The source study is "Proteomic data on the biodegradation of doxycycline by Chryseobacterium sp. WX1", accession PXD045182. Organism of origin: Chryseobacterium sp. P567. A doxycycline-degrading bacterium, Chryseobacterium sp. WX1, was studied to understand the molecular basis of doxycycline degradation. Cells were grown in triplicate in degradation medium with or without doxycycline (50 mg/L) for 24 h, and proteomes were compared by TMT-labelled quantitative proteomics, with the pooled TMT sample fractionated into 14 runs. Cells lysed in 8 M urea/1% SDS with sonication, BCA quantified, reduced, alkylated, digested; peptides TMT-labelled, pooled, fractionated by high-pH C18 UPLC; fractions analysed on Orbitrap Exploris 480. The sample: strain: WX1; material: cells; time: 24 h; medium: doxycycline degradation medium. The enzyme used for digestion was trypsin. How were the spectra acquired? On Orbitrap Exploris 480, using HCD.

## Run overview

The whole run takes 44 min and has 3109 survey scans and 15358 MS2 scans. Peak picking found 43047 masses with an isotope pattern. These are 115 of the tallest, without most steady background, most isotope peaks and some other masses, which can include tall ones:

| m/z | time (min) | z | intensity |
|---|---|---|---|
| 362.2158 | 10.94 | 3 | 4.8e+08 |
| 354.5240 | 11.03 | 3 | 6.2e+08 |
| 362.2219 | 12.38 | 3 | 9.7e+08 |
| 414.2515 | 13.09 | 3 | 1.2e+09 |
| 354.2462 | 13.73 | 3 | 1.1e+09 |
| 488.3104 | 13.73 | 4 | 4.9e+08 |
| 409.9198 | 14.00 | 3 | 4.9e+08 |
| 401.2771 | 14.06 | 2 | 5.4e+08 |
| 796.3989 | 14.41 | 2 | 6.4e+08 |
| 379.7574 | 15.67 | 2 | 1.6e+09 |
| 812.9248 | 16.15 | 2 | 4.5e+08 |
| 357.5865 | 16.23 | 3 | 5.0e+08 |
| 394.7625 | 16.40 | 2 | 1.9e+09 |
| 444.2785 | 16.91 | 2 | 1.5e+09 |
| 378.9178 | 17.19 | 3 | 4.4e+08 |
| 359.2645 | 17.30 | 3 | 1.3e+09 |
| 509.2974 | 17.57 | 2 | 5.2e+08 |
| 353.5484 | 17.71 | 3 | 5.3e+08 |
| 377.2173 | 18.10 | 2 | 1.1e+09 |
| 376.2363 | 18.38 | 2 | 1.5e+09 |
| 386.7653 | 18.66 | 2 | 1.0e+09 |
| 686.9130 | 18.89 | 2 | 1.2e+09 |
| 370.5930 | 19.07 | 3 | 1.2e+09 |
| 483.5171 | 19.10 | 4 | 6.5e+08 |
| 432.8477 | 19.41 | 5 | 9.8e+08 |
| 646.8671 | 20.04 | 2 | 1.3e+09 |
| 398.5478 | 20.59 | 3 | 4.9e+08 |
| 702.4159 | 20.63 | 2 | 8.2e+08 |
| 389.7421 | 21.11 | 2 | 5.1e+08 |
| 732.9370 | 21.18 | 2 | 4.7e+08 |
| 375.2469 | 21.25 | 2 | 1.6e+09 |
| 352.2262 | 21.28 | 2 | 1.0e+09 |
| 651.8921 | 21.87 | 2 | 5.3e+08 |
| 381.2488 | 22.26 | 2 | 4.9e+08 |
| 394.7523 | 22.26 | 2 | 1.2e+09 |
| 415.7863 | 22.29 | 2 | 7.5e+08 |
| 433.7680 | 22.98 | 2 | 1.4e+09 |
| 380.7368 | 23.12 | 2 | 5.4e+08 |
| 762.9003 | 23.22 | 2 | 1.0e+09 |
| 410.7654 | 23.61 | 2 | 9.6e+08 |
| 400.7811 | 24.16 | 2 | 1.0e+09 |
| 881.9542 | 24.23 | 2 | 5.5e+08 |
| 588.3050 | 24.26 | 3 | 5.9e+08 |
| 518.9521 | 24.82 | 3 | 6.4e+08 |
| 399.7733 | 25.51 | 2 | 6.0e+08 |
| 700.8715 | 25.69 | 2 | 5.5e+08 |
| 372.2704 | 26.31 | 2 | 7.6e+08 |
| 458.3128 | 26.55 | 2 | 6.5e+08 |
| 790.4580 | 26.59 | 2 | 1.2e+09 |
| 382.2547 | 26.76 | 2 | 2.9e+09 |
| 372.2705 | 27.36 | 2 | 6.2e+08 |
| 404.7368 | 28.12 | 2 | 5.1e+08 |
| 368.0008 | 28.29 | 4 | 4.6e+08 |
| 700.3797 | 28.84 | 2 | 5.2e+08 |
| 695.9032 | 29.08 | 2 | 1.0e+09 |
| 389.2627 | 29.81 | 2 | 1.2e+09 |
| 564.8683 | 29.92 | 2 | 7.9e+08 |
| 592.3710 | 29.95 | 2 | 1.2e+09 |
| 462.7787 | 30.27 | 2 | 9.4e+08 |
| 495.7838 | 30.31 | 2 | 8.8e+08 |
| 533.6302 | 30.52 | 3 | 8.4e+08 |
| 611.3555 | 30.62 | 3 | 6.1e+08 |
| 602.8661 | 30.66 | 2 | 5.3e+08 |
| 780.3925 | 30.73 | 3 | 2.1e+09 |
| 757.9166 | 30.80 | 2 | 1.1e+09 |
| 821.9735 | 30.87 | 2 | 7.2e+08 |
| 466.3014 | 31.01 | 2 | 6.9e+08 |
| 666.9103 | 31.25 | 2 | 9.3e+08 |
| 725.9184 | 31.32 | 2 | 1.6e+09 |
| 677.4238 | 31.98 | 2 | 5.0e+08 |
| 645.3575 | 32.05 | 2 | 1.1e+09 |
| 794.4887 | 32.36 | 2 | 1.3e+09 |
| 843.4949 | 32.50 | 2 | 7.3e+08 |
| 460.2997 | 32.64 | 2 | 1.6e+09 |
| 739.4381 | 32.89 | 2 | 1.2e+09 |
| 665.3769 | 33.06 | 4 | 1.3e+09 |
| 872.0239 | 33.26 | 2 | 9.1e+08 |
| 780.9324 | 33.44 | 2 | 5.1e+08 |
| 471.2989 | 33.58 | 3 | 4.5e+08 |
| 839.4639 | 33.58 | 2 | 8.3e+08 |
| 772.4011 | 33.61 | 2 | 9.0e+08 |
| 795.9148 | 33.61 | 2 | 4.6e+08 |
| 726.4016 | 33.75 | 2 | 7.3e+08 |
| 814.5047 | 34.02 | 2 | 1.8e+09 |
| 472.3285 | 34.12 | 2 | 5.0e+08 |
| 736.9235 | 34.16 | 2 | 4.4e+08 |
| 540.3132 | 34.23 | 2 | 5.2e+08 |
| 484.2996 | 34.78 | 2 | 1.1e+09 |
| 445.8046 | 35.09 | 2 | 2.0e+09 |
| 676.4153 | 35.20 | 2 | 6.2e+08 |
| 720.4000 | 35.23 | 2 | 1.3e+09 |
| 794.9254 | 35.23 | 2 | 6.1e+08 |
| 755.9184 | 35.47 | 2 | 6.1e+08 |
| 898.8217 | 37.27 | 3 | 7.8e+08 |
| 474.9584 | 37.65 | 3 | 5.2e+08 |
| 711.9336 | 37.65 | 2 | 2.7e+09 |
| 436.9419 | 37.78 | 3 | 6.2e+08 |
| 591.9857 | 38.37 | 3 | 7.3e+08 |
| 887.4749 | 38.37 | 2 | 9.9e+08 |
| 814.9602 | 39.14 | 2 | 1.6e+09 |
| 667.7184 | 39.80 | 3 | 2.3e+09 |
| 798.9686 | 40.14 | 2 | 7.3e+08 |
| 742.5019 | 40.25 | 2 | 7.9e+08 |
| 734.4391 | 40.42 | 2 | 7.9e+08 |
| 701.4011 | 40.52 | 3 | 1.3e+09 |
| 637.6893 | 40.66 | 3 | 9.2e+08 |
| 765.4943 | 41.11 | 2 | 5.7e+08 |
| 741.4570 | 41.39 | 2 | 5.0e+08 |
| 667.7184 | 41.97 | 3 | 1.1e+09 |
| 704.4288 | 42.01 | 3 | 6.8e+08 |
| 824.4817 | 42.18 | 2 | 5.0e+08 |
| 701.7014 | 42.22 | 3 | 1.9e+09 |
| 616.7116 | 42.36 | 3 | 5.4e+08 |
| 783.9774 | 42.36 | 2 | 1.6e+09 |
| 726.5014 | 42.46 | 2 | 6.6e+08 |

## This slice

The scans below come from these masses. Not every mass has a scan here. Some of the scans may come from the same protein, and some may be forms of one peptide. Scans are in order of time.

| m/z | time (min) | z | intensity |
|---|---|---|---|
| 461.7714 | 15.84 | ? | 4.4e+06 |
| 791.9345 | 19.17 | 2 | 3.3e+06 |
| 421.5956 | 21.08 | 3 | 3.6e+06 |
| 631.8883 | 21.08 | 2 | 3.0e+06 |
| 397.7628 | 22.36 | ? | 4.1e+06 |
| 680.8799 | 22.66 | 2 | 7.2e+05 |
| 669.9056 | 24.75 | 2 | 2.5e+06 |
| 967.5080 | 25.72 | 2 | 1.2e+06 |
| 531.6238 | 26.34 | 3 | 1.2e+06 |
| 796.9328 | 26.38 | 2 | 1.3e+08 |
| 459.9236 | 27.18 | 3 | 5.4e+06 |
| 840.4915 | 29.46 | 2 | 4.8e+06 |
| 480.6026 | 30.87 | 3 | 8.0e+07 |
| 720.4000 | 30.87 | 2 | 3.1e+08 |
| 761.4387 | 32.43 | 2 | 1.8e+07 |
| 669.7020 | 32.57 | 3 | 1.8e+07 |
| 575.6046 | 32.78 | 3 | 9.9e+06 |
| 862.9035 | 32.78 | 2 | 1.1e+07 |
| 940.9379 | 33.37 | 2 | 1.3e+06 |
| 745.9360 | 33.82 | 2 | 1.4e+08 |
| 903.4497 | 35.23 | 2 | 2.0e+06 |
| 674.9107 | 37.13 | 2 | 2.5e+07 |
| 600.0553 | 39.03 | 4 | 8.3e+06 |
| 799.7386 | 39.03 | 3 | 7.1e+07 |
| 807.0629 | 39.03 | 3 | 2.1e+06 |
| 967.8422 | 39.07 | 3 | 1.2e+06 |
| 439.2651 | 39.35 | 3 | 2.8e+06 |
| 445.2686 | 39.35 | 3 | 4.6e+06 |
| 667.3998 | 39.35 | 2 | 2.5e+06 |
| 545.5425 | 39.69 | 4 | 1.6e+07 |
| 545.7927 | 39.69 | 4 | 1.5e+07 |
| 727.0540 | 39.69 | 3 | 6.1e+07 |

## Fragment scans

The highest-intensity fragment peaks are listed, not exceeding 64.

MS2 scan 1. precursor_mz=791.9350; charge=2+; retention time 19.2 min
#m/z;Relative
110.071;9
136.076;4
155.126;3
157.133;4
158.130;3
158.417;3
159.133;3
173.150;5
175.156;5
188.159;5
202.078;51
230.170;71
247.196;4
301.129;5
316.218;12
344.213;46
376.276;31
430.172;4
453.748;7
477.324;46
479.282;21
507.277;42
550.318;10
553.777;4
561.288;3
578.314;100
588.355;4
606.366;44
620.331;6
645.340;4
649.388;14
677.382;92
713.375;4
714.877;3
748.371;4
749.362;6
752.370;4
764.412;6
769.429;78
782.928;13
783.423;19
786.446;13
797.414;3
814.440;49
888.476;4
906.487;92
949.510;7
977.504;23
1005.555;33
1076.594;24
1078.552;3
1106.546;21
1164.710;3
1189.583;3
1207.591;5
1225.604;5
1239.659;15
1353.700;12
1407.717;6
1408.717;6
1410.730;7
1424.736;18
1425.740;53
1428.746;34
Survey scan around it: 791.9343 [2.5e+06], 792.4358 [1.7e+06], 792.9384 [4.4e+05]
Peak annotations:
  110.071 imm. H
  136.076 imm. Y
  230.170 tag ion
  301.129 int(HY)
  316.218 a1+
  344.213 b1+
  376.276 y1+
  430.172 int(HYE)
  453.748 y5++
  477.324 y2+
  479.282 a2+
  507.277 b2+
  550.318 a3+
  553.777 b7++
  561.288 b3-NH3+
  578.314 b3+
  588.355 y3-H2O+
  606.366 y3+
  620.331 y8++
  649.388 a4+
  677.382 b4+
  769.429 y4+
  782.928 precursor-H2O++
  783.423 precursor-NH3++
  786.446 a5+
  797.414 b5-NH3+
  814.440 b5+
  888.476 y5-H2O+
  906.487 y5+
  949.510 a6+
  977.504 b6+
  1005.555 y6+
  1076.594 y7+
  1078.552 a7+
  1106.546 b7+
  1189.583 b8-H2O+
  1207.591 b8+
  1239.659 y8+
Top candidate: (tmt)-NYAVHYETK(tmt) (99%)

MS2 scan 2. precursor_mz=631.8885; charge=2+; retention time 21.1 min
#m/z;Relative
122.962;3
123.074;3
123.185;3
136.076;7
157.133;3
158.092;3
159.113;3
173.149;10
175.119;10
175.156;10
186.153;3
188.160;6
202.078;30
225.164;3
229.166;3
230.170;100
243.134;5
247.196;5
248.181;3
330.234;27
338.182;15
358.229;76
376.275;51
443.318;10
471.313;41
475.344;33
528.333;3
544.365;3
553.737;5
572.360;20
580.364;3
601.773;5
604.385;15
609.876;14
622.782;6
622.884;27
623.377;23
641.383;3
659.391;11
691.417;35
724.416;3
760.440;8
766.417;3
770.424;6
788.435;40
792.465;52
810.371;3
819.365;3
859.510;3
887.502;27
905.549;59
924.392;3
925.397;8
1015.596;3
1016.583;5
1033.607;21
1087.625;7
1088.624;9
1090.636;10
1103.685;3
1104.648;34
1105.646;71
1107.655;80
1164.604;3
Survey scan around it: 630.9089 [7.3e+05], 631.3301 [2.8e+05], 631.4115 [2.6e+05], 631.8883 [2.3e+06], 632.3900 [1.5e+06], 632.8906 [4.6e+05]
Peak annotations:
  230.170 tag ion
  330.234 a1+
  358.229 b1+
  376.275 y1+
  443.318 a2+
  471.313 b2+
  475.344 y2+
  544.365 a3+
  572.360 b3+
  604.385 y3+
  622.884 precursor-H2O++
  623.377 precursor-NH3++
  641.383 b4-H2O+
  659.391 b4+
  691.417 y4+
  760.440 a5+
  770.424 b5-H2O+
  788.435 b5+
  792.465 y5+
  859.510 a6+
  887.502 b6+
  905.549 y6+
Top candidate: (tmt)-QLTSEVK(tmt) (99%)

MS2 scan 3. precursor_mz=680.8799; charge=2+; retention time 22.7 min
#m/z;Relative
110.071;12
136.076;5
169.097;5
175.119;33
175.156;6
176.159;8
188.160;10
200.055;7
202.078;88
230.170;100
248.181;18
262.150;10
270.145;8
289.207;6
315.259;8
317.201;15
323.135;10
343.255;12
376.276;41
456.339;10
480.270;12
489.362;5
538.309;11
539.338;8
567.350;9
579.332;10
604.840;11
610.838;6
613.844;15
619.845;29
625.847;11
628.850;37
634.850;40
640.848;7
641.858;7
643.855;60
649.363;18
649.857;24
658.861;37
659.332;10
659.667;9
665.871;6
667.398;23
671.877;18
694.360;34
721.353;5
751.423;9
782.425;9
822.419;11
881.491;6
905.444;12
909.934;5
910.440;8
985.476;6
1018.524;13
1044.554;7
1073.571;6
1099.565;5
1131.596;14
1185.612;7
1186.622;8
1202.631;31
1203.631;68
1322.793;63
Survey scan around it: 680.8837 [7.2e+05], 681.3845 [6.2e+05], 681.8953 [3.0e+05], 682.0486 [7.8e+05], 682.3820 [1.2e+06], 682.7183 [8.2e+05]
Peak annotations:
  136.076 imm. Y
  230.170 tag ion
  289.207 a1+
  317.201 b1+
  376.276 y1+
  480.270 b2+
  539.338 y2+
  579.332 b3+
  667.398 y3+
  671.877 precursor-H2O++
  694.360 b4+
  782.425 y4+
  822.419 b5+
  881.491 y5+
  985.476 b6+
  1044.554 y6+
Top candidate: (tmt)-SYVDQYK(tmt) (99%)

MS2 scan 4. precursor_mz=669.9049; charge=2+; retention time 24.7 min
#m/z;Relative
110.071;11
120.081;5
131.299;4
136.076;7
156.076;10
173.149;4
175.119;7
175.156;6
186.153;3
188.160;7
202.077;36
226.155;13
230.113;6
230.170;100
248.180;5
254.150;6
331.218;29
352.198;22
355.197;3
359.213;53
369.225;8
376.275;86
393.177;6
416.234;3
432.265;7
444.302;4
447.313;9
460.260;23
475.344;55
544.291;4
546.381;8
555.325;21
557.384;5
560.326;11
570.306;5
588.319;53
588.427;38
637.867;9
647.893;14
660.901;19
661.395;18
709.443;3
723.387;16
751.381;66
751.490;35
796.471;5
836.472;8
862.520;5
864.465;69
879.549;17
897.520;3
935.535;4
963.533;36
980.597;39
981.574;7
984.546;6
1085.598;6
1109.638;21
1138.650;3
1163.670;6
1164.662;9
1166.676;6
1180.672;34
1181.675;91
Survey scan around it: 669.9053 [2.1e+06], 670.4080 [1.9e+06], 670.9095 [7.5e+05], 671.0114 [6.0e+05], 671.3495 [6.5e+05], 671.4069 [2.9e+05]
Peak annotations:
  136.076 imm. Y
  230.113 int(TQ)
  230.170 tag ion
  331.218 a1+
  359.213 b1+
  376.275 y1+
  393.177 int(TQY)
  432.265 a2+
  460.260 b2+
  475.344 y2+
  560.326 a3+
  570.306 b3-H2O+
  588.319 b3+
  588.427 y3+
  660.901 precursor-H2O++
  661.395 precursor-NH3++
  723.387 a4+
  751.381 b4+
  751.490 y4+
  836.472 a5+
  862.520 y5-NH3+
  864.465 b5+
  879.549 y5+
  935.535 a6+
  963.533 b6+
  980.597 y6+
Top candidate: (tmt)-ETQYIVK(tmt) (99%)

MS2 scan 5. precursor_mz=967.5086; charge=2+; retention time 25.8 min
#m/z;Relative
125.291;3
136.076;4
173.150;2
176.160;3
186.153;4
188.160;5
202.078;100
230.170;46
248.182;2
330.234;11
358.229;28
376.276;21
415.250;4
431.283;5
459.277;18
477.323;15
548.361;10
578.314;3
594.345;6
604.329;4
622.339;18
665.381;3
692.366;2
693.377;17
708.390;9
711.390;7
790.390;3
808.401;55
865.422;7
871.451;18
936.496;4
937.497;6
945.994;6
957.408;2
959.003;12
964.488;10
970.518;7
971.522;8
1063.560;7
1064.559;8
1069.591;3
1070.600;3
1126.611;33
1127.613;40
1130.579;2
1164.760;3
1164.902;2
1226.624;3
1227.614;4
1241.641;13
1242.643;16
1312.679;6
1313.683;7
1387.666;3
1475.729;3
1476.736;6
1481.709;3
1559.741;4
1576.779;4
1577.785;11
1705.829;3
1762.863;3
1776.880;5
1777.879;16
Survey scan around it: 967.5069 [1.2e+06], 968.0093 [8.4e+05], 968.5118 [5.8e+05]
Peak annotations:
  136.076 imm. Y
  230.170 tag ion
  330.234 a1+
  358.229 b1+
  376.276 y1+
  431.283 a2+
  459.277 b2+
  477.323 y2+
  548.361 y3+
  594.345 a3+
  604.329 b3-H2O+
  622.339 b3+
  665.381 a4+
  693.377 b4+
  708.390 y4+
  790.390 b5-H2O+
  808.401 b5+
  865.422 b6+
  871.451 y5+
  936.496 a7+
  959.003 precursor-NH3++
  964.488 b7+
  970.518 y6+
  971.522 y6+ M+1
  1063.560 b8+
  1064.559 b8+ M+1
  1069.591 y7+
  1070.600 y7+ M+1
  1126.611 y8+
  1127.613 y8+ M+1
  1226.624 b9+
  1241.641 y9+
  1242.643 y9+ M+1
  1312.679 y10+
  1313.683 y10+ M+1
  1475.729 y11+
  1576.779 y12+
Top candidate: (tmt)-QTYAN(deam)GVVYC(cam)ATK(tmt) (99%)

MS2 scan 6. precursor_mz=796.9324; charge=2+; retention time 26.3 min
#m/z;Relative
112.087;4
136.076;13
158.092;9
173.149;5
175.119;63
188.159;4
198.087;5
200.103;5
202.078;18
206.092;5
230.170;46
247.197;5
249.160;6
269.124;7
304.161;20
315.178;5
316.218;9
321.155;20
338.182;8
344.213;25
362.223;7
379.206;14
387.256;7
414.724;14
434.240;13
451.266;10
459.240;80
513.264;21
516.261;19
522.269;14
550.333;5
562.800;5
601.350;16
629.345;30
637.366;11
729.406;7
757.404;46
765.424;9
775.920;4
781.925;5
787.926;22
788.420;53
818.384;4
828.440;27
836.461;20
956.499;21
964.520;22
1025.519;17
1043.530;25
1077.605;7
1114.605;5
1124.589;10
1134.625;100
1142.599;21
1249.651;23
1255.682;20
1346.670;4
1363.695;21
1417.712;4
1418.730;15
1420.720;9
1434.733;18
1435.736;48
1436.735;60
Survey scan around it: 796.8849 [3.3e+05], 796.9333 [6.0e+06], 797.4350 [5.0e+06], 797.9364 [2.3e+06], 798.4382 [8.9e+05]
Peak annotations:
  112.087 imm. R-NH3
  136.076 imm. Y
  158.092 y1-NH3+
  175.119 y1+
  200.103 int(QA)
  230.170 tag ion
  316.218 a1+
  321.155 y2-NH3+
  338.182 y2+
  344.213 b1+
  434.240 y3-NH3+
  451.266 y3+
  459.240 b2+
  516.261 b3+
  550.333 y4+
  601.350 a4+
  629.345 b4+
  637.366 y5+
  729.406 a5+
  757.404 b5+
  765.424 y6+
  787.926 precursor-H2O++
  788.420 precursor-NH3++
  828.440 b6+
  836.461 y7+
  956.499 b7+
  964.520 y8+
  1025.519 b8-H2O+
  1043.530 b8+
  1077.605 y9+
  1114.605 a9+
  1124.589 b9-H2O+
  1134.625 y10+
  1142.599 b9+
  1249.651 y11+
  1255.682 b10+
Top candidate: (tmt)-NDGLQAQSVLYR (99%)

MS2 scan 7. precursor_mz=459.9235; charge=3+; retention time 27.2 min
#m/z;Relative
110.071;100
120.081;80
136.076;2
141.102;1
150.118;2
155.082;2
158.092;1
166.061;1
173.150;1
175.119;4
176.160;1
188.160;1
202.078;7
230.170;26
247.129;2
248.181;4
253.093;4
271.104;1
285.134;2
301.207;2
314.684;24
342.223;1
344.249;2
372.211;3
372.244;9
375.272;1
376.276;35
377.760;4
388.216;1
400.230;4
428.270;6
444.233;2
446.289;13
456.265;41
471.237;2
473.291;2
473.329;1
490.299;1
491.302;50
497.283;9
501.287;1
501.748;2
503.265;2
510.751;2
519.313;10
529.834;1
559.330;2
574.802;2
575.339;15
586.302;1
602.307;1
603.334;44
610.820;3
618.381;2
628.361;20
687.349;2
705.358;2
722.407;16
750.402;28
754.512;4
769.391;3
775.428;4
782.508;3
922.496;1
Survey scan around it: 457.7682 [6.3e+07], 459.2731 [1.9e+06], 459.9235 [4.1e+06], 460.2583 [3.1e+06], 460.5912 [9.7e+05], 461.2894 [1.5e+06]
Peak annotations:
  110.071 imm. H
  120.081 imm. F
  230.170 tag ion
  253.093 int(HD)
  285.134 int(FH)
  314.684 y3++
  376.276 y1+
  388.216 y4++
  428.270 a2+
  444.233 b5++
  456.265 b2+
  473.291 y2-H2O+
  491.302 y2+
  501.748 b6++
  575.339 a3+
  603.334 b3+
  628.361 y3+
  722.407 a4+
  750.402 b4+
  775.428 y4+
  922.496 y5+
Top candidate: (tmt)-PEFFHDK(tmt) (95%)

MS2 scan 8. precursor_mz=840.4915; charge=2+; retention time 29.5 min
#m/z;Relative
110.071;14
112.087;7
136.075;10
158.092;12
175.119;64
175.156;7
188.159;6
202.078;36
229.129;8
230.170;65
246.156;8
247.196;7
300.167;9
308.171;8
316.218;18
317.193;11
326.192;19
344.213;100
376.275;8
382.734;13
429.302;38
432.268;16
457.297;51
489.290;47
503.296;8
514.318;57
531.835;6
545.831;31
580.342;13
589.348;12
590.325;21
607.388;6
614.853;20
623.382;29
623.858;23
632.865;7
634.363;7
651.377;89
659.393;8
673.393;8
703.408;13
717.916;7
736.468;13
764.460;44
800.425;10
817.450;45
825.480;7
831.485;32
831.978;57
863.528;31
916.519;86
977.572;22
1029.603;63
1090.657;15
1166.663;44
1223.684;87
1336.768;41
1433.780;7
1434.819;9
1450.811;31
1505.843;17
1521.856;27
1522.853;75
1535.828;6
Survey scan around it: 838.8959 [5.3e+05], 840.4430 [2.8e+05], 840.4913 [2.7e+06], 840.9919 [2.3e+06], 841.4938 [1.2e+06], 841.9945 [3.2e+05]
Peak annotations:
  110.071 imm. H
  112.087 imm. R-NH3
  158.092 y1-NH3+
  175.119 y1+
  229.129 y2-NH3+
  230.170 tag ion
  246.156 y2+
  300.167 y3-NH3+
  308.171 int(LGH)
  316.218 a1+
  317.193 y3+
  344.213 b1+
  429.302 a2+
  457.297 b2+
  489.290 b7++
  503.296 y5+
  514.318 b3+
  545.831 b8++
  580.342 b9-H2O++
  589.348 b9++
  590.325 y6+
  623.382 a4+
  623.858 b10-H2O++
  632.865 b10++
  651.377 b4+
  673.393 b11-H2O++
  703.408 y7+
  717.916 b12++
  736.468 a5+
  764.460 b5+
  800.425 y8-NH3+
  817.450 y8+
  831.485 precursor-H2O++
  831.978 precursor-NH3++
  863.528 b6+
  916.519 y9+
  977.572 b7+
  1029.603 y10+
  1090.657 b8+
  1166.663 y11+
  1223.684 y12+
  1336.768 y13+
  1434.819 b12+
Top candidate: (tmt)-NLGHIVNISSVAAR (99%)

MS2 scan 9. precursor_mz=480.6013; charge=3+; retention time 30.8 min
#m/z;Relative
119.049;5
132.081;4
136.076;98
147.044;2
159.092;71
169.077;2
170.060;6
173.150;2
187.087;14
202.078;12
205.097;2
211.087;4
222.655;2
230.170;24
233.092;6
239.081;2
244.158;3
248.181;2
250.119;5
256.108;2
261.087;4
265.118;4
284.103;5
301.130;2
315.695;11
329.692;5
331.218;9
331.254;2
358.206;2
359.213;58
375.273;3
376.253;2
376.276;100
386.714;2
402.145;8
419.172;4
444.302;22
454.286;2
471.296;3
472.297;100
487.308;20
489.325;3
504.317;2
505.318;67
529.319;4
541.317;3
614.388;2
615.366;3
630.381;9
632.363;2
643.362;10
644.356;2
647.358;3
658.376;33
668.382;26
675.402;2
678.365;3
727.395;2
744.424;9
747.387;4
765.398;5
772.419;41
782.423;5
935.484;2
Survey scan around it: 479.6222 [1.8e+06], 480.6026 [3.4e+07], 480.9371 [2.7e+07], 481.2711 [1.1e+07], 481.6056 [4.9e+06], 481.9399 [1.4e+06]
Peak annotations:
  136.076 imm. Y
  159.092 imm. W
  230.170 tag ion
  244.158 y2-H2O++
  301.130 int(WN)
  331.218 a1+
  359.213 b1+
  376.276 y1+
  444.302 a2+
  454.286 b2-H2O+
  472.297 b2+
  487.308 y2-H2O+
  505.318 y2+
  630.381 a3+
  658.376 b3+
  668.382 y3+
  744.424 a4+
  765.398 y4-NH3+
  772.419 b4+
  782.423 y4+
  935.484 b5+
Top candidate: (tmt)-EIWNYEK(tmt) (99%)

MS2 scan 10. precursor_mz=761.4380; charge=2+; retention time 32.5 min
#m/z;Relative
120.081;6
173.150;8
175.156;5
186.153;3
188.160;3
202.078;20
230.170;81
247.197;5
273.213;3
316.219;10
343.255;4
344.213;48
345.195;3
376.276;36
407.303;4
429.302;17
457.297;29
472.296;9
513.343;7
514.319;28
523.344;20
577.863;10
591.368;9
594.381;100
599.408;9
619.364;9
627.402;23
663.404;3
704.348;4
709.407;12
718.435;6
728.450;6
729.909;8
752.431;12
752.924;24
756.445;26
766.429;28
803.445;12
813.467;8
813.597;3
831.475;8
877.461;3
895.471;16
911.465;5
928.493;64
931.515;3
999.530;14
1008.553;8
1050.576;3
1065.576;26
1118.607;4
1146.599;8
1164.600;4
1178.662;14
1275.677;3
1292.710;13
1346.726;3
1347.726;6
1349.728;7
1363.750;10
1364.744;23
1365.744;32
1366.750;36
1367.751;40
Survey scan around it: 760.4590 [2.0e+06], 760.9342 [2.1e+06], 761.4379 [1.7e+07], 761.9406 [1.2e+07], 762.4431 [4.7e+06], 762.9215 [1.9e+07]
Peak annotations:
  120.081 imm. F
  230.170 tag ion
  376.276 y1+
  514.319 b2+
  523.344 y2+
  599.408 a3+
  627.402 b3+
  728.450 a4+
  752.431 precursor-H2O++
  752.924 precursor-NH3++
  756.445 b4+
  766.429 y4+
  877.461 y5-H2O+
  895.471 y5+
  999.530 b6+
  1008.553 y6+
  1118.607 a7+
  1146.599 b7+
Top candidate: (ac)-K(tmt)NLEENFK(tmt) (70%)

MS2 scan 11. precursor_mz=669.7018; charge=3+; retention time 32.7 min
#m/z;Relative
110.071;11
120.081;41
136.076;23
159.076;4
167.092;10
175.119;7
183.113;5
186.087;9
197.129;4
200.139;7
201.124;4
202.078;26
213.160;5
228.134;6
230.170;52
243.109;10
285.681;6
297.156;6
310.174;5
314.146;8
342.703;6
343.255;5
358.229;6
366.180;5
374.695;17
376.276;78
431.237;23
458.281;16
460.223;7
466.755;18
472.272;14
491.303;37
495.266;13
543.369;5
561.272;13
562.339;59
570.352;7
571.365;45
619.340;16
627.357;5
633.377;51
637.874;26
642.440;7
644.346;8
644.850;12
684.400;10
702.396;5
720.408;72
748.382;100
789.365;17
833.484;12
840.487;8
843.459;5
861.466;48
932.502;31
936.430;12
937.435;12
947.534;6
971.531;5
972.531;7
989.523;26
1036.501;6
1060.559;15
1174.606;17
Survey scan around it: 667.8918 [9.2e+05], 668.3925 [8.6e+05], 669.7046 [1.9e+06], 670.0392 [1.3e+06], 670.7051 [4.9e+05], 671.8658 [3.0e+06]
Peak annotations:
  120.081 imm. F
  159.076 int(SA)
  183.113 int(LS-H2O)
  186.087 int(AN)
  200.139 int(NL-CO)
  201.124 int(LS)
  228.134 int(NL)
  230.170 tag ion
  243.109 int(GAN)
  314.146 int(AGAN)
  358.229 b1+
  376.276 y1+
  472.272 b2+
  491.303 y2+
  562.339 y3+
  619.340 b3+
  633.377 y4+
  702.396 y5-H2O+
  720.408 y5+
  748.382 b4+
  833.484 y6+
  843.459 b5-H2O+
  861.466 b5+
  932.502 b6+
  947.534 y7+
  989.523 b7+
  1060.559 b8+
  1174.606 b9+
Top candidate: (tmt)-QNFEIAGANLSAADK(tmt) (99%)

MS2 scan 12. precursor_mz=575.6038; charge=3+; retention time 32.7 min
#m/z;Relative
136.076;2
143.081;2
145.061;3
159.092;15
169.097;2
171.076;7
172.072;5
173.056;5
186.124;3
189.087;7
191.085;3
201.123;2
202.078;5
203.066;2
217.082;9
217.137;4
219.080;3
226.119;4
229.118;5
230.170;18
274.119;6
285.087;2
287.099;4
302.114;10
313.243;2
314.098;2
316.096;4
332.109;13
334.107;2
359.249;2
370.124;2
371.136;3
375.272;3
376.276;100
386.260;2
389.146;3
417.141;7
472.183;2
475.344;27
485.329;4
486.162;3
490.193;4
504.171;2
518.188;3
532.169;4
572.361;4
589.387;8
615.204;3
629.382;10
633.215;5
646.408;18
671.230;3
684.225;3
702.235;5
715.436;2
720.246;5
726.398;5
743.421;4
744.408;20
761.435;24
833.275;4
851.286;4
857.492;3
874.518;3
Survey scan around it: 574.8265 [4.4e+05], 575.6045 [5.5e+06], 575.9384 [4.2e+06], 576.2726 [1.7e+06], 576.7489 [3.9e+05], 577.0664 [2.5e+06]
Peak annotations:
  145.061 int(DG-CO)
  159.092 imm. W
  172.072 int(GN)
  173.056 int(DG)
  189.087 a2+
  191.085 int(SM-CO)
  201.123 int(ID-CO)
  203.066 int(DS)
  217.082 b2+
  219.080 int(SM)
  229.118 int(ID)
  230.170 tag ion
  274.119 int(DW-CO)
  287.099 int(DGN)
  302.114 int(DW)
  314.098 b3-H2O+
  316.096 int(DSM-H2O)
  332.109 b3+
  334.107 int(DSM)
  359.249 y1-NH3+
  371.136 int(WDS-H2O)
  376.276 y1+
  389.146 int(WDS)
  417.141 int(DDW)
  475.344 y2+
  490.193 a4+
  504.171 int(DWDS)
  518.188 b4+
  532.169 int(DDWD)
  572.361 y3-NH3+
  589.387 y3+
  615.204 b5-H2O+
  629.382 y4-NH3+
  633.215 b5+
  646.408 y4+
  702.235 b6-H2O+
  720.246 b6+
  743.421 y5-H2O+
  744.408 y5-NH3+
  761.435 y5+
  833.275 b7-H2O+
  851.286 b7+
  857.492 y6-NH3+
  874.518 y6+
Top candidate: TDDWDSMIDGNVK(tmt) (99%)

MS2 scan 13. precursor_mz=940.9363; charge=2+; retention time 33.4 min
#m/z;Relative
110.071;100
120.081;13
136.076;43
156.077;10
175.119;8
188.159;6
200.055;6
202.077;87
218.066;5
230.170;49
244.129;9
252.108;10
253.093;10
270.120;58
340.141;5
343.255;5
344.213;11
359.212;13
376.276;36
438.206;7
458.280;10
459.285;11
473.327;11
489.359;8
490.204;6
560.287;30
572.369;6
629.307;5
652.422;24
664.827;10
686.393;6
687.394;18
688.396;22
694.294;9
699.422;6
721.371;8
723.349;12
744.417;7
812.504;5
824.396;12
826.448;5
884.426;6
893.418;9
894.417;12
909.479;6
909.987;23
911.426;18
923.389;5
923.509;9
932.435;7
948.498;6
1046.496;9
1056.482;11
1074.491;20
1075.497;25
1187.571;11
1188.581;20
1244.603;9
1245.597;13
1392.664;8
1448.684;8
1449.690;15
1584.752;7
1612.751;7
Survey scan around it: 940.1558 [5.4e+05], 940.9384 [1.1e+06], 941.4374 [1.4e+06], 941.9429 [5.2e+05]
Peak annotations: no assignments
Top candidate: none found

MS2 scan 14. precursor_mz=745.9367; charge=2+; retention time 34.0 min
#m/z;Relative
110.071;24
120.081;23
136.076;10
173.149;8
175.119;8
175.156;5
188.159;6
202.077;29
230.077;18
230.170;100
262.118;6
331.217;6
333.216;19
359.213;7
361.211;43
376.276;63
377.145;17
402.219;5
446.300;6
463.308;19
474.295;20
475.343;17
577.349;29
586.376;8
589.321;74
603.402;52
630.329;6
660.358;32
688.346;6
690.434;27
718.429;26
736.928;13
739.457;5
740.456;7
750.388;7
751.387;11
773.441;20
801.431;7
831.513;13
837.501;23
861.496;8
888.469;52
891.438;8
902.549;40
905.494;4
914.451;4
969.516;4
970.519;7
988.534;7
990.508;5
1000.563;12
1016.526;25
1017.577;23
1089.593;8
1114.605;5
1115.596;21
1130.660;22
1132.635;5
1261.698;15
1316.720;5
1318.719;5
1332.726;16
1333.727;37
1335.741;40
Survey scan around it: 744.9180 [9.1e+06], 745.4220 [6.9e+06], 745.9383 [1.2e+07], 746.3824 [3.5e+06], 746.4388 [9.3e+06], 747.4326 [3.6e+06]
Peak annotations:
  230.170 tag ion
  333.216 a1+
  361.211 b1+
  376.276 y1+
  446.300 a2+
  474.295 b2+
  475.343 y2+
  586.376 y3-NH3+
  589.321 b3+
  603.402 y3+
  660.358 b4+
  718.429 y4+
  736.928 precursor-H2O++
  773.441 b5+
  831.513 y5+
  888.469 b6+
  902.549 y6+
  988.534 a7+
  1016.526 b7+
  1017.577 y7+
  1115.596 b8+
  1130.660 y8+
Top candidate: (tmt)-MIDAIDQVK(tmt) (99%)

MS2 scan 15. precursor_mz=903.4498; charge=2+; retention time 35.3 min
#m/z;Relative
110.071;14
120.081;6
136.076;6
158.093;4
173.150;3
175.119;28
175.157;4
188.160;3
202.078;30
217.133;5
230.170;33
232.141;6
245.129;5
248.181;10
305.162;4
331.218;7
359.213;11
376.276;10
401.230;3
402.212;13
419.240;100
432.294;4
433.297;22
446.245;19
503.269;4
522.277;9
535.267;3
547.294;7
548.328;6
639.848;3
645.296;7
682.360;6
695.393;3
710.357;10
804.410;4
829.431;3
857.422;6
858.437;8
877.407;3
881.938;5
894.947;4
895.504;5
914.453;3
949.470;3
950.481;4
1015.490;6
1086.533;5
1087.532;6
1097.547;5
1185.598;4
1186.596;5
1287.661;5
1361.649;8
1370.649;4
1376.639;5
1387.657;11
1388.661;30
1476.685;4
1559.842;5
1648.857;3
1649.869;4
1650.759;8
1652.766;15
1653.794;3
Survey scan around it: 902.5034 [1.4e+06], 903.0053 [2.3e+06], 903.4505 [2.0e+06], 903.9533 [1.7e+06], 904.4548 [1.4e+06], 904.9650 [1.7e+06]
Peak annotations:
  120.081 imm. F
  136.076 imm. Y
  158.093 y1-NH3+
  175.119 y1+
  217.133 int(PF-CO)
  230.170 tag ion
  245.129 int(PF)
  305.162 y2-NH3+
  331.218 b1+
  401.230 y3-H2O+
  402.212 y3-NH3+
  419.240 y3+
  446.245 b2+
  547.294 b3+
  682.360 a4+
  710.357 b4+
  829.431 a5+
  857.422 b5+
  914.453 b6+
  949.470 y9+
  1015.490 b7+
  1086.533 b8+
  1087.532 b8+ M+1
  1185.598 b9+
  1186.596 b9+ M+1
  1387.657 b11+
Top candidate: (tmt)-TDTYFGTAVSDPFR (99%)

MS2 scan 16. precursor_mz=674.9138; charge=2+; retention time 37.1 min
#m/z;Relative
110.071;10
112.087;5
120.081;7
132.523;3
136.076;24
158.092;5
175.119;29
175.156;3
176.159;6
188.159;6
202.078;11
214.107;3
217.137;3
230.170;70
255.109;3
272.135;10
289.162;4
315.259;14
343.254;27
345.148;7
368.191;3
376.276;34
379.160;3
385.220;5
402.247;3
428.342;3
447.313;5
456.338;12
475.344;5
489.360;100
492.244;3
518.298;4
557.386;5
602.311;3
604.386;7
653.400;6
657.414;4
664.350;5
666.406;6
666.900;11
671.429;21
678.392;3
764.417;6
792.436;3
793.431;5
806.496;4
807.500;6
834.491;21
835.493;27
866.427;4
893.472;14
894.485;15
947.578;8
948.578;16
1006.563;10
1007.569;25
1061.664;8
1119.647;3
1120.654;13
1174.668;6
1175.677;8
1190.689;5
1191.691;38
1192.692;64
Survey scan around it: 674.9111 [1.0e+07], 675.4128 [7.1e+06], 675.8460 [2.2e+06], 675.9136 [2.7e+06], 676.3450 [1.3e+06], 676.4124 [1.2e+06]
Peak annotations:
  112.087 imm. R-NH3
  136.076 imm. Y
  158.092 y1-NH3+
  175.119 y1+
  230.170 tag ion
  272.135 y2-NH3+
  289.162 y2+
  315.259 a1+
  343.254 b1+
  379.160 int(TNY)
  385.220 y3-NH3+
  402.247 y3+
  428.342 a2+
  456.338 b2+
  492.244 int(ITNY)
  557.386 b3+
  671.429 b4+
  678.392 y5+
  792.436 y6+
  806.496 a5+
  834.491 b5+
  947.578 b6+
  1006.563 y8+
Top candidate: (tmt)-LITNYILNR (99%)

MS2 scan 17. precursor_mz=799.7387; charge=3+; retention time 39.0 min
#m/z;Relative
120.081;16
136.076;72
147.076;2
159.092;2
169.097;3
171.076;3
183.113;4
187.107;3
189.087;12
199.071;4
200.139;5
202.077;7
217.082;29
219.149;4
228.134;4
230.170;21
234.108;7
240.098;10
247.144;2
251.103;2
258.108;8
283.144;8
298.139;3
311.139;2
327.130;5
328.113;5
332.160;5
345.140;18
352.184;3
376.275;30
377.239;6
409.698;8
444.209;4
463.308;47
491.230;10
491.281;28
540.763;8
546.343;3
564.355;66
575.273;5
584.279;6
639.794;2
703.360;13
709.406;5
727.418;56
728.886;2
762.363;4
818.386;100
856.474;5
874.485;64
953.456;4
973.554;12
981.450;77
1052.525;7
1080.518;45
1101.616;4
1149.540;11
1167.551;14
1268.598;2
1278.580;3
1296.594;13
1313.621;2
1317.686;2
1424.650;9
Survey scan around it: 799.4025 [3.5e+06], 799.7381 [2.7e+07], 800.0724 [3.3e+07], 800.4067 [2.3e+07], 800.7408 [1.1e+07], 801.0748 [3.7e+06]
Peak annotations:
  120.081 imm. F
  136.076 imm. Y
  169.097 int(VS-H2O)
  171.076 int(TS-H2O)
  187.107 int(VS)
  189.087 int(TS)
  199.071 int(SE-H2O)
  200.139 int(QV-CO)
  217.082 int(SE)
  219.149 int(VF-CO)
  228.134 int(QV)
  230.170 tag ion
  240.098 int(EQ-H2O)
  247.144 int(VF)
  258.108 int(EQ)
  283.144 int(FY-CO)
  311.139 int(FY)
  327.130 int(NPD)
  328.113 int(PDD)
  345.140 int(SEQ)
  376.275 y1+
  377.239 b1+
  444.209 int(VSEQ)
  463.308 y2+
  491.281 b2+
  546.343 y3-H2O+
  564.355 y3+
  703.360 b4+
  709.406 y4-H2O+
  727.418 y4+
  818.386 b5+
  856.474 y5-H2O+
  874.485 y5+
  953.456 a6+
  973.554 y6+
  981.450 b6+
  1052.525 a7+
  1080.518 b7+
  1101.616 y7+
  1149.540 b8-H2O+
  1167.551 b8+
  1268.598 a9+
  1278.580 b9-H2O+
  1296.594 b9+
  1317.686 y9+
  1424.650 b10+
Top candidate: (tmt)-FNPDDYVSEQVFYTSK(tmt) (99%)

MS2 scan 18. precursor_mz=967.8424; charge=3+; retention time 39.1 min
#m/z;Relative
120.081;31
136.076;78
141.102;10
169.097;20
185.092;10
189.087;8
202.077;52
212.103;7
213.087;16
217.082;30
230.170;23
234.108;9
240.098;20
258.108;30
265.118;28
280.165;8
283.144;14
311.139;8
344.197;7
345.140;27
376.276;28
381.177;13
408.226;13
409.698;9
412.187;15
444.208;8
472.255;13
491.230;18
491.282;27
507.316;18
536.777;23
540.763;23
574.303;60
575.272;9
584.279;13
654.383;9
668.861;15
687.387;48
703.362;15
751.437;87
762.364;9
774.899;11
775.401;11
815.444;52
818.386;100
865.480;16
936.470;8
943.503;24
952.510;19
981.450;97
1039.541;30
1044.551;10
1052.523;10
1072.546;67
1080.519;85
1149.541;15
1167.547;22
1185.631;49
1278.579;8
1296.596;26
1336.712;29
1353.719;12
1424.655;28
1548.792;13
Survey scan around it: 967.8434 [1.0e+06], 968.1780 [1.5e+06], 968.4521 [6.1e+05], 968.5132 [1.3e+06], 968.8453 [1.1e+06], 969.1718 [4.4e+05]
Peak annotations:
  120.081 imm. F
  230.170 tag ion
  376.276 y1+
  381.177 int(PAPD)
  507.316 y2+
  574.303 b3+
  654.383 y3+
  668.861 y10++
  687.387 b4+
  751.437 y4+
  774.899 y12++
  775.401 y12++ M+1
  815.444 b5+
  865.480 y5+
  943.503 b6+
  952.510 y6+
  1044.551 a7+
  1072.546 b7+
  1185.631 b8+
  1336.712 y10+
  1353.719 b10+
  1548.792 y12+
Top candidate: (tmt)-QTDIQQELPAPDP(ox)SLASNPFMK(tmt) (99%)

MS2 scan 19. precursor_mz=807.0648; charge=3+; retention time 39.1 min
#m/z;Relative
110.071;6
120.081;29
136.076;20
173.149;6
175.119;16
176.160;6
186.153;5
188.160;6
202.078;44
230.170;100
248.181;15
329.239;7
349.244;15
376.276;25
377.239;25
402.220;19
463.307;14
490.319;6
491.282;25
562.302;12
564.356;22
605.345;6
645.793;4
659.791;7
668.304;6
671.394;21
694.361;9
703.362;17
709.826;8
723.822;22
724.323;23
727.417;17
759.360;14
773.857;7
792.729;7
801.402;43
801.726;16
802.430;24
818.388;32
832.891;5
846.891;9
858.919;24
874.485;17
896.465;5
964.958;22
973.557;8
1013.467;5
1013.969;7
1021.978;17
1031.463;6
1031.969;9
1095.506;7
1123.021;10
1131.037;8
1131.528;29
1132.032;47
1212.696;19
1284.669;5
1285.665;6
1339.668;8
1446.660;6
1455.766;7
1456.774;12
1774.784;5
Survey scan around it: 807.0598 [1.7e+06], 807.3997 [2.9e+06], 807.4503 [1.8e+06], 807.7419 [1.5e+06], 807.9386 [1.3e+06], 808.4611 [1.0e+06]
Relative to scan 17, this peptide measures about 21.98 Da heavier. Recurring here: that scan's b4+, b5+, y1+, y2+, y3+, y4+, y5+ and y6+. Moved by the same mass: that scan's y9+ to 1339.668.
Peak annotations:
  120.081 imm. F
  136.076 imm. Y
  230.170 tag ion
  349.244 a1+
  376.276 y1+
  377.239 b1+
  463.307 y2+
  491.282 b2+
  564.356 y3+
  703.362 b4+
  727.417 y4+
  801.402 y11++
  818.388 b5+
  858.919 y12++
  874.485 y5+
  964.958 y14++
  973.557 y6+
  1013.467 y15-NH3++
  1013.969 y15-NH3++ M+1
  1021.978 y15++
  1339.668 y9+
Top candidate: (tmt)-FNPDDYVSEQVFYTSK(tmt) + a sodium ion in place of a proton (+21.982 Da) (site open) (90%)

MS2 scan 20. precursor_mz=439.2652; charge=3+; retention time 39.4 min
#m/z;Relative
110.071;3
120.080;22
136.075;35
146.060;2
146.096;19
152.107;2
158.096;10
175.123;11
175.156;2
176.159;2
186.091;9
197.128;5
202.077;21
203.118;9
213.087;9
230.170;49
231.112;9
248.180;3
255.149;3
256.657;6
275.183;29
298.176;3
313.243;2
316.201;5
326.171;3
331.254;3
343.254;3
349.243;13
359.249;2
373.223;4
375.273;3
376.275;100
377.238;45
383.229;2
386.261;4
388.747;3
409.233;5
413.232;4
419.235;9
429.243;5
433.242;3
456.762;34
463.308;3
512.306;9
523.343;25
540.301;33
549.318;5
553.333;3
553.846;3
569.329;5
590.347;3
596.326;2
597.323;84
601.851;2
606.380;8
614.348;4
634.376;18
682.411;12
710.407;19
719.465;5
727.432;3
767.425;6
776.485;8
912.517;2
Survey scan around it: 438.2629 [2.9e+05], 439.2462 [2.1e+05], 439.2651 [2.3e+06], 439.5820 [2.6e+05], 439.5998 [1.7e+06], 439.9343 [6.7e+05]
Peak annotations:
  120.080 imm. F
  136.075 imm. Y
  197.128 int(LT(-h2o))
  203.118 int(T(-h2o)F-CO)
  230.170 tag ion
  231.112 int(T(-h2o)F)
  349.243 a1+
  359.249 y1-NH3+
  376.275 y1+
  377.238 b1+
  388.747 y5++
  512.306 a2+
  523.343 y2+
  540.301 b2+
  569.329 a3+
  597.323 b3+
  606.380 y3+
  682.411 a4+
  710.407 b4+
  719.465 y4+
  776.485 y5+
Top candidate: (tmt)-FYGLT(-h2o)FK(tmt) (90%)

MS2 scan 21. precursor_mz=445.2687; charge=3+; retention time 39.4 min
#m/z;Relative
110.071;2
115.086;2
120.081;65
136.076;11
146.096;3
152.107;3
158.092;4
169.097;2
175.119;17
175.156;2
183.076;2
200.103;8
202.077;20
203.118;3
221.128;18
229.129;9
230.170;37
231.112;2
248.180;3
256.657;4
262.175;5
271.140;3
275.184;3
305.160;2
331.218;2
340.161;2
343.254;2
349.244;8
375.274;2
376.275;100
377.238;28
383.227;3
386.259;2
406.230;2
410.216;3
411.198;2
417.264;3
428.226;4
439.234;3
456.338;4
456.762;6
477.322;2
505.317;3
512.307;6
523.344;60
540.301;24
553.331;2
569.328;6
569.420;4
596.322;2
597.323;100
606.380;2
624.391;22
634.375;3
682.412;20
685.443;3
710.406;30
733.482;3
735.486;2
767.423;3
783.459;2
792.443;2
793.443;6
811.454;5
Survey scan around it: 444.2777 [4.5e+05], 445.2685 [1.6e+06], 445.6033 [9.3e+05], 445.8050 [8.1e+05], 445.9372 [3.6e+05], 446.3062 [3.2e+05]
Against scan 20, this peptide measures about 18.01 Da heavier. Recurring here: that scan's b1+, b2+, b3+, b4+, y1+ and y2+. Moved by the same mass: scan 20's y3+ to 624.391.
Peak annotations:
  120.081 imm. F
  136.076 imm. Y
  230.170 tag ion
  262.175 y2++
  349.244 a1+
  376.275 y1+
  377.238 b1+
  512.307 a2+
  523.344 y2+
  540.301 b2+
  569.328 a3+
  597.323 b3+
  606.380 y3-H2O+
  624.391 y3+
  682.412 a4+
  710.406 b4+
  783.459 a5+
  793.443 b5-H2O+
  811.454 b5+
Top candidate: (tmt)-FYGLTFK(tmt) (95%)

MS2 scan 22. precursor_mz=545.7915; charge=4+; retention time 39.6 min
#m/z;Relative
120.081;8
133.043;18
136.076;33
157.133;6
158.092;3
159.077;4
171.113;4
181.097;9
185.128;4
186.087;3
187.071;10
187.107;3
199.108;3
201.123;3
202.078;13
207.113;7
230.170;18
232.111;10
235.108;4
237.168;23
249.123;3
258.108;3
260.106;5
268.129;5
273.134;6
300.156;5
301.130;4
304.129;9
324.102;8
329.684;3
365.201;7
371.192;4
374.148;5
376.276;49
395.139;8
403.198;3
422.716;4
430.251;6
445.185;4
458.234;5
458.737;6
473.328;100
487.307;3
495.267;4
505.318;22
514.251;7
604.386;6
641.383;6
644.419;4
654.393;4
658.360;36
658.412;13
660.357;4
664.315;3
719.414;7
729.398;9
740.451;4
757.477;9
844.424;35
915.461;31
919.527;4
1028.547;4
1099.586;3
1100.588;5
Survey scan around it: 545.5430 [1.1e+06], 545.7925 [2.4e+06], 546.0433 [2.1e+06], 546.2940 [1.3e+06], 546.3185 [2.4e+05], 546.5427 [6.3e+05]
Peak annotations:
  133.043 imm. C(cam)
  136.076 imm. Y
  157.133 int(IA-CO)
  158.092 int(NA-CO)
  159.077 int(AD-CO)
  185.128 int(IA)
  186.087 int(NA)
  187.071 int(AD)
  207.113 int(AY-CO)
  230.170 tag ion
  232.111 int(C(cam)V-CO)
  235.108 int(AY)
  237.168 y2++
  258.108 int(ADA)
  260.106 int(C(cam)V)
  300.156 int(DIA)
  324.102 int(YC(cam))
  371.192 int(IADA)
  374.148 int(C(cam)VN)
  376.276 y1+
  395.139 int(AYC(cam))
  430.251 b2+
  445.185 int(C(cam)VNA)
  473.328 y2+
  641.383 y4-NH3+
  658.360 b4+
  658.412 y4+
  729.398 b5+
  740.451 y5-NH3+
  757.477 y5+
  844.424 b6+
  915.461 b7+
  1028.547 b8+
  1099.586 b9+
  1100.588 b9+ M+1
Top candidate: (tmt)-AEDIADAIAYC(cam)VNAPK(tmt) at M+1 (99%)

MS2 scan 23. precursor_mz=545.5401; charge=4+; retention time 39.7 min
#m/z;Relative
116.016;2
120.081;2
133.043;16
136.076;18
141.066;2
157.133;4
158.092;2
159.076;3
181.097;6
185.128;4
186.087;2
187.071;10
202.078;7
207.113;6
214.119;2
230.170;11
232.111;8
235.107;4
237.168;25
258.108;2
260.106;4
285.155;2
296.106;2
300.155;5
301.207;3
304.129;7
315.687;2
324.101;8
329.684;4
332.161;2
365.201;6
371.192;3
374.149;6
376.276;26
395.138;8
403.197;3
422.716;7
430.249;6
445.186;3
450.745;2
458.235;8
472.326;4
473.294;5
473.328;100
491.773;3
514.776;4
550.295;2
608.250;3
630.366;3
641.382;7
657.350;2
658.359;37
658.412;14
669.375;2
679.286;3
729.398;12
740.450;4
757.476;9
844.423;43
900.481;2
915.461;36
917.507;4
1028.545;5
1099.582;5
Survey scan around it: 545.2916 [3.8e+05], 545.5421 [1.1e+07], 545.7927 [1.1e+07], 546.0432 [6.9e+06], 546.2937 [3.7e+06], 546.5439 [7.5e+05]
Peak annotations:
  133.043 imm. C(cam)
  136.076 imm. Y
  157.133 int(IA-CO)
  158.092 int(NA-CO)
  159.076 int(AD-CO)
  185.128 int(IA)
  186.087 int(NA)
  187.071 int(AD)
  207.113 int(AY-CO)
  214.119 int(VN)
  230.170 tag ion
  232.111 int(C(cam)V-CO)
  235.107 int(AY)
  237.168 y2++
  258.108 int(ADA)
  260.106 int(C(cam)V)
  285.155 int(VNA)
  296.106 int(YC(cam)-CO)
  300.155 int(DIA)
  301.207 b1+
  324.101 int(YC(cam))
  371.192 int(IADA)
  374.149 int(C(cam)VN)
  376.276 y1+
  395.138 int(AYC(cam))
  430.249 b2+
  445.186 int(C(cam)VNA)
  450.745 y6-NH3++
  473.328 y2+
  630.366 a4+
  641.382 y4-NH3+
  658.359 b4+
  658.412 y4+
  729.398 b5+
  740.450 y5-NH3+
  757.476 y5+
  844.423 b6+
  900.481 y6-NH3+
  915.461 b7+
  917.507 y6+
  1028.545 b8+
  1099.582 b9+
Top candidate: (tmt)-AEDIADAIAYC(cam)VNAPK(tmt) (99%)

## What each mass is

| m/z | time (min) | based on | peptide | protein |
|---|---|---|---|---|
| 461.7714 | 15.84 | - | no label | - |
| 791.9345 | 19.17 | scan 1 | (tmt)-NYAVHYETK(tmt) | M3 family peptidase (A0A411DPH5) |
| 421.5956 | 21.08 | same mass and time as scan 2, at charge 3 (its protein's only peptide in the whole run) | (tmt)-QLTSEVK(tmt) | Phosphoribosyl-ATP pyrophosphatase (A0A3G5Z4B4) (rests on one peptide) |
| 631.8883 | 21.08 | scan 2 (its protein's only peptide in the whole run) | (tmt)-QLTSEVK(tmt) | Phosphoribosyl-ATP pyrophosphatase (A0A3G5Z4B4) (rests on one peptide) |
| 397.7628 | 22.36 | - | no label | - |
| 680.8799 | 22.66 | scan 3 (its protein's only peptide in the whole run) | (tmt)-SYVDQYK(tmt) | histidine kinase (A0A411DN23) (rests on one peptide) |
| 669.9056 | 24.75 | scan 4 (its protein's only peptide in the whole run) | (tmt)-ETQYIVK(tmt) | DNA alkylation repair protein (A0A411DKE4) (rests on one peptide) |
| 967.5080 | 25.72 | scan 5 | (tmt)-QTYAN(deam)GVVYC(cam)ATK(tmt) | SDR family NAD(P)-dependent oxidoreductase (A0A411DS69) |
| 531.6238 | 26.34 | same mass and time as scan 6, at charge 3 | (tmt)-NDGLQAQSVLYR | prolyl oligopeptidase (A0A411DP54) |
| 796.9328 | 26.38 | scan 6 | (tmt)-NDGLQAQSVLYR | prolyl oligopeptidase (A0A411DP54) |
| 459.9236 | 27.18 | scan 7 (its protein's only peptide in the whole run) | (tmt)-PEFFHDK(tmt) | Transcriptional regulator (A0A411DSS8) (rests on one peptide) |
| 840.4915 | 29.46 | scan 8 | (tmt)-NLGHIVNISSVAAR | SDR family NAD(P)-dependent oxidoreductase (A0A411DS69) |
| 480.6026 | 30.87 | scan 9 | (tmt)-EIWNYEK(tmt) | prolyl oligopeptidase (A0A411DP54) |
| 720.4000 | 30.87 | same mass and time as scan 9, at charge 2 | (tmt)-EIWNYEK(tmt) | prolyl oligopeptidase (A0A411DP54) |
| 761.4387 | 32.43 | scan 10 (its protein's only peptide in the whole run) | (ac)-K(tmt)NLEENFK(tmt) (uncertain) | Sigma-70 family RNA polymerase sigma factor (A0ABN7CCX8), if the peptide is right (rests on one peptide) |
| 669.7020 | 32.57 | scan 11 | (tmt)-QNFEIAGANLSAADK(tmt) | M3 family peptidase (A0A411DPH5) |
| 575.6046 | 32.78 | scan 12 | TDDWDSMIDGNVK(tmt) | SDR family NAD(P)-dependent oxidoreductase (A0A411DS69) |
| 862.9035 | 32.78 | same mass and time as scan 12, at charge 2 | TDDWDSMIDGNVK(tmt) | SDR family NAD(P)-dependent oxidoreductase (A0A411DS69) |
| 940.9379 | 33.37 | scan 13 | no label | - |
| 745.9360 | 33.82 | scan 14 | (tmt)-MIDAIDQVK(tmt) | prolyl oligopeptidase (A0A411DP54) |
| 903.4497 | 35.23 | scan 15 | (tmt)-TDTYFGTAVSDPFR | prolyl oligopeptidase (A0A411DP54) |
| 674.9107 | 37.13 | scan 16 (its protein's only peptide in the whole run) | (tmt)-LITNYILNR | engB (rests on one peptide) |
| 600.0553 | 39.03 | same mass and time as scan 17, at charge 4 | (tmt)-FNPDDYVSEQVFYTSK(tmt) | prolyl oligopeptidase (A0A411DP54) |
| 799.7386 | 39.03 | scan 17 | (tmt)-FNPDDYVSEQVFYTSK(tmt) | prolyl oligopeptidase (A0A411DP54) |
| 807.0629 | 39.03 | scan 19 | (tmt)-FNPDDYVSEQVFYTSK(tmt) with a sodium ion in place of a proton (+21.982 Da); the site is not settled | prolyl oligopeptidase (A0A411DP54) |
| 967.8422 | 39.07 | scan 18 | (tmt)-QTDIQQELPAPDP(ox)SLASNPFMK(tmt) | M3 family peptidase (A0A411DPH5) |
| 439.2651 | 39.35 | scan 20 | (tmt)-FYGLT(-h2o)FK(tmt) | M3 family peptidase (A0A411DPH5) |
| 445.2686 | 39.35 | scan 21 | (tmt)-FYGLTFK(tmt) | M3 family peptidase (A0A411DPH5) |
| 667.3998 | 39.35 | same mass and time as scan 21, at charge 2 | (tmt)-FYGLTFK(tmt) | M3 family peptidase (A0A411DPH5) |
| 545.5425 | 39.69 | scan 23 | (tmt)-AEDIADAIAYC(cam)VNAPK(tmt) | SDR family NAD(P)-dependent oxidoreductase (A0A411DS69) |
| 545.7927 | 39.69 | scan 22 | (tmt)-AEDIADAIAYC(cam)VNAPK(tmt) at M+1 | SDR family NAD(P)-dependent oxidoreductase (A0A411DS69) |
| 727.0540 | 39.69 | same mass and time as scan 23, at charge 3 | (tmt)-AEDIADAIAYC(cam)VNAPK(tmt) | SDR family NAD(P)-dependent oxidoreductase (A0A411DS69) |

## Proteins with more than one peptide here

- Scans 1, 11, 18, 20 and 21: 4 peptides of M3 family peptidase (EU348_13950, A0A411DPH5, Chryseobacterium indologenes). These scans cover residues 24-45, 173-187, 409-415 and 549-557 of its 713 residues.
- Scans 5, 8, 12, 22 and 23: 4 peptides of SDR family NAD(P)-dependent oxidoreductase (EU348_19190, A0A411DS69, Chryseobacterium indologenes). These scans cover residues 99-111, 128-154 and 211-226 of its 249 residues.
- Scans 6, 9, 14, 15, 17 and 19: 5 peptides of prolyl oligopeptidase (EU348_13480, A0A411DP54, Chryseobacterium indologenes). These scans cover residues 34-47, 86-92, 108-119, 357-365 and 430-445 of its 700 residues.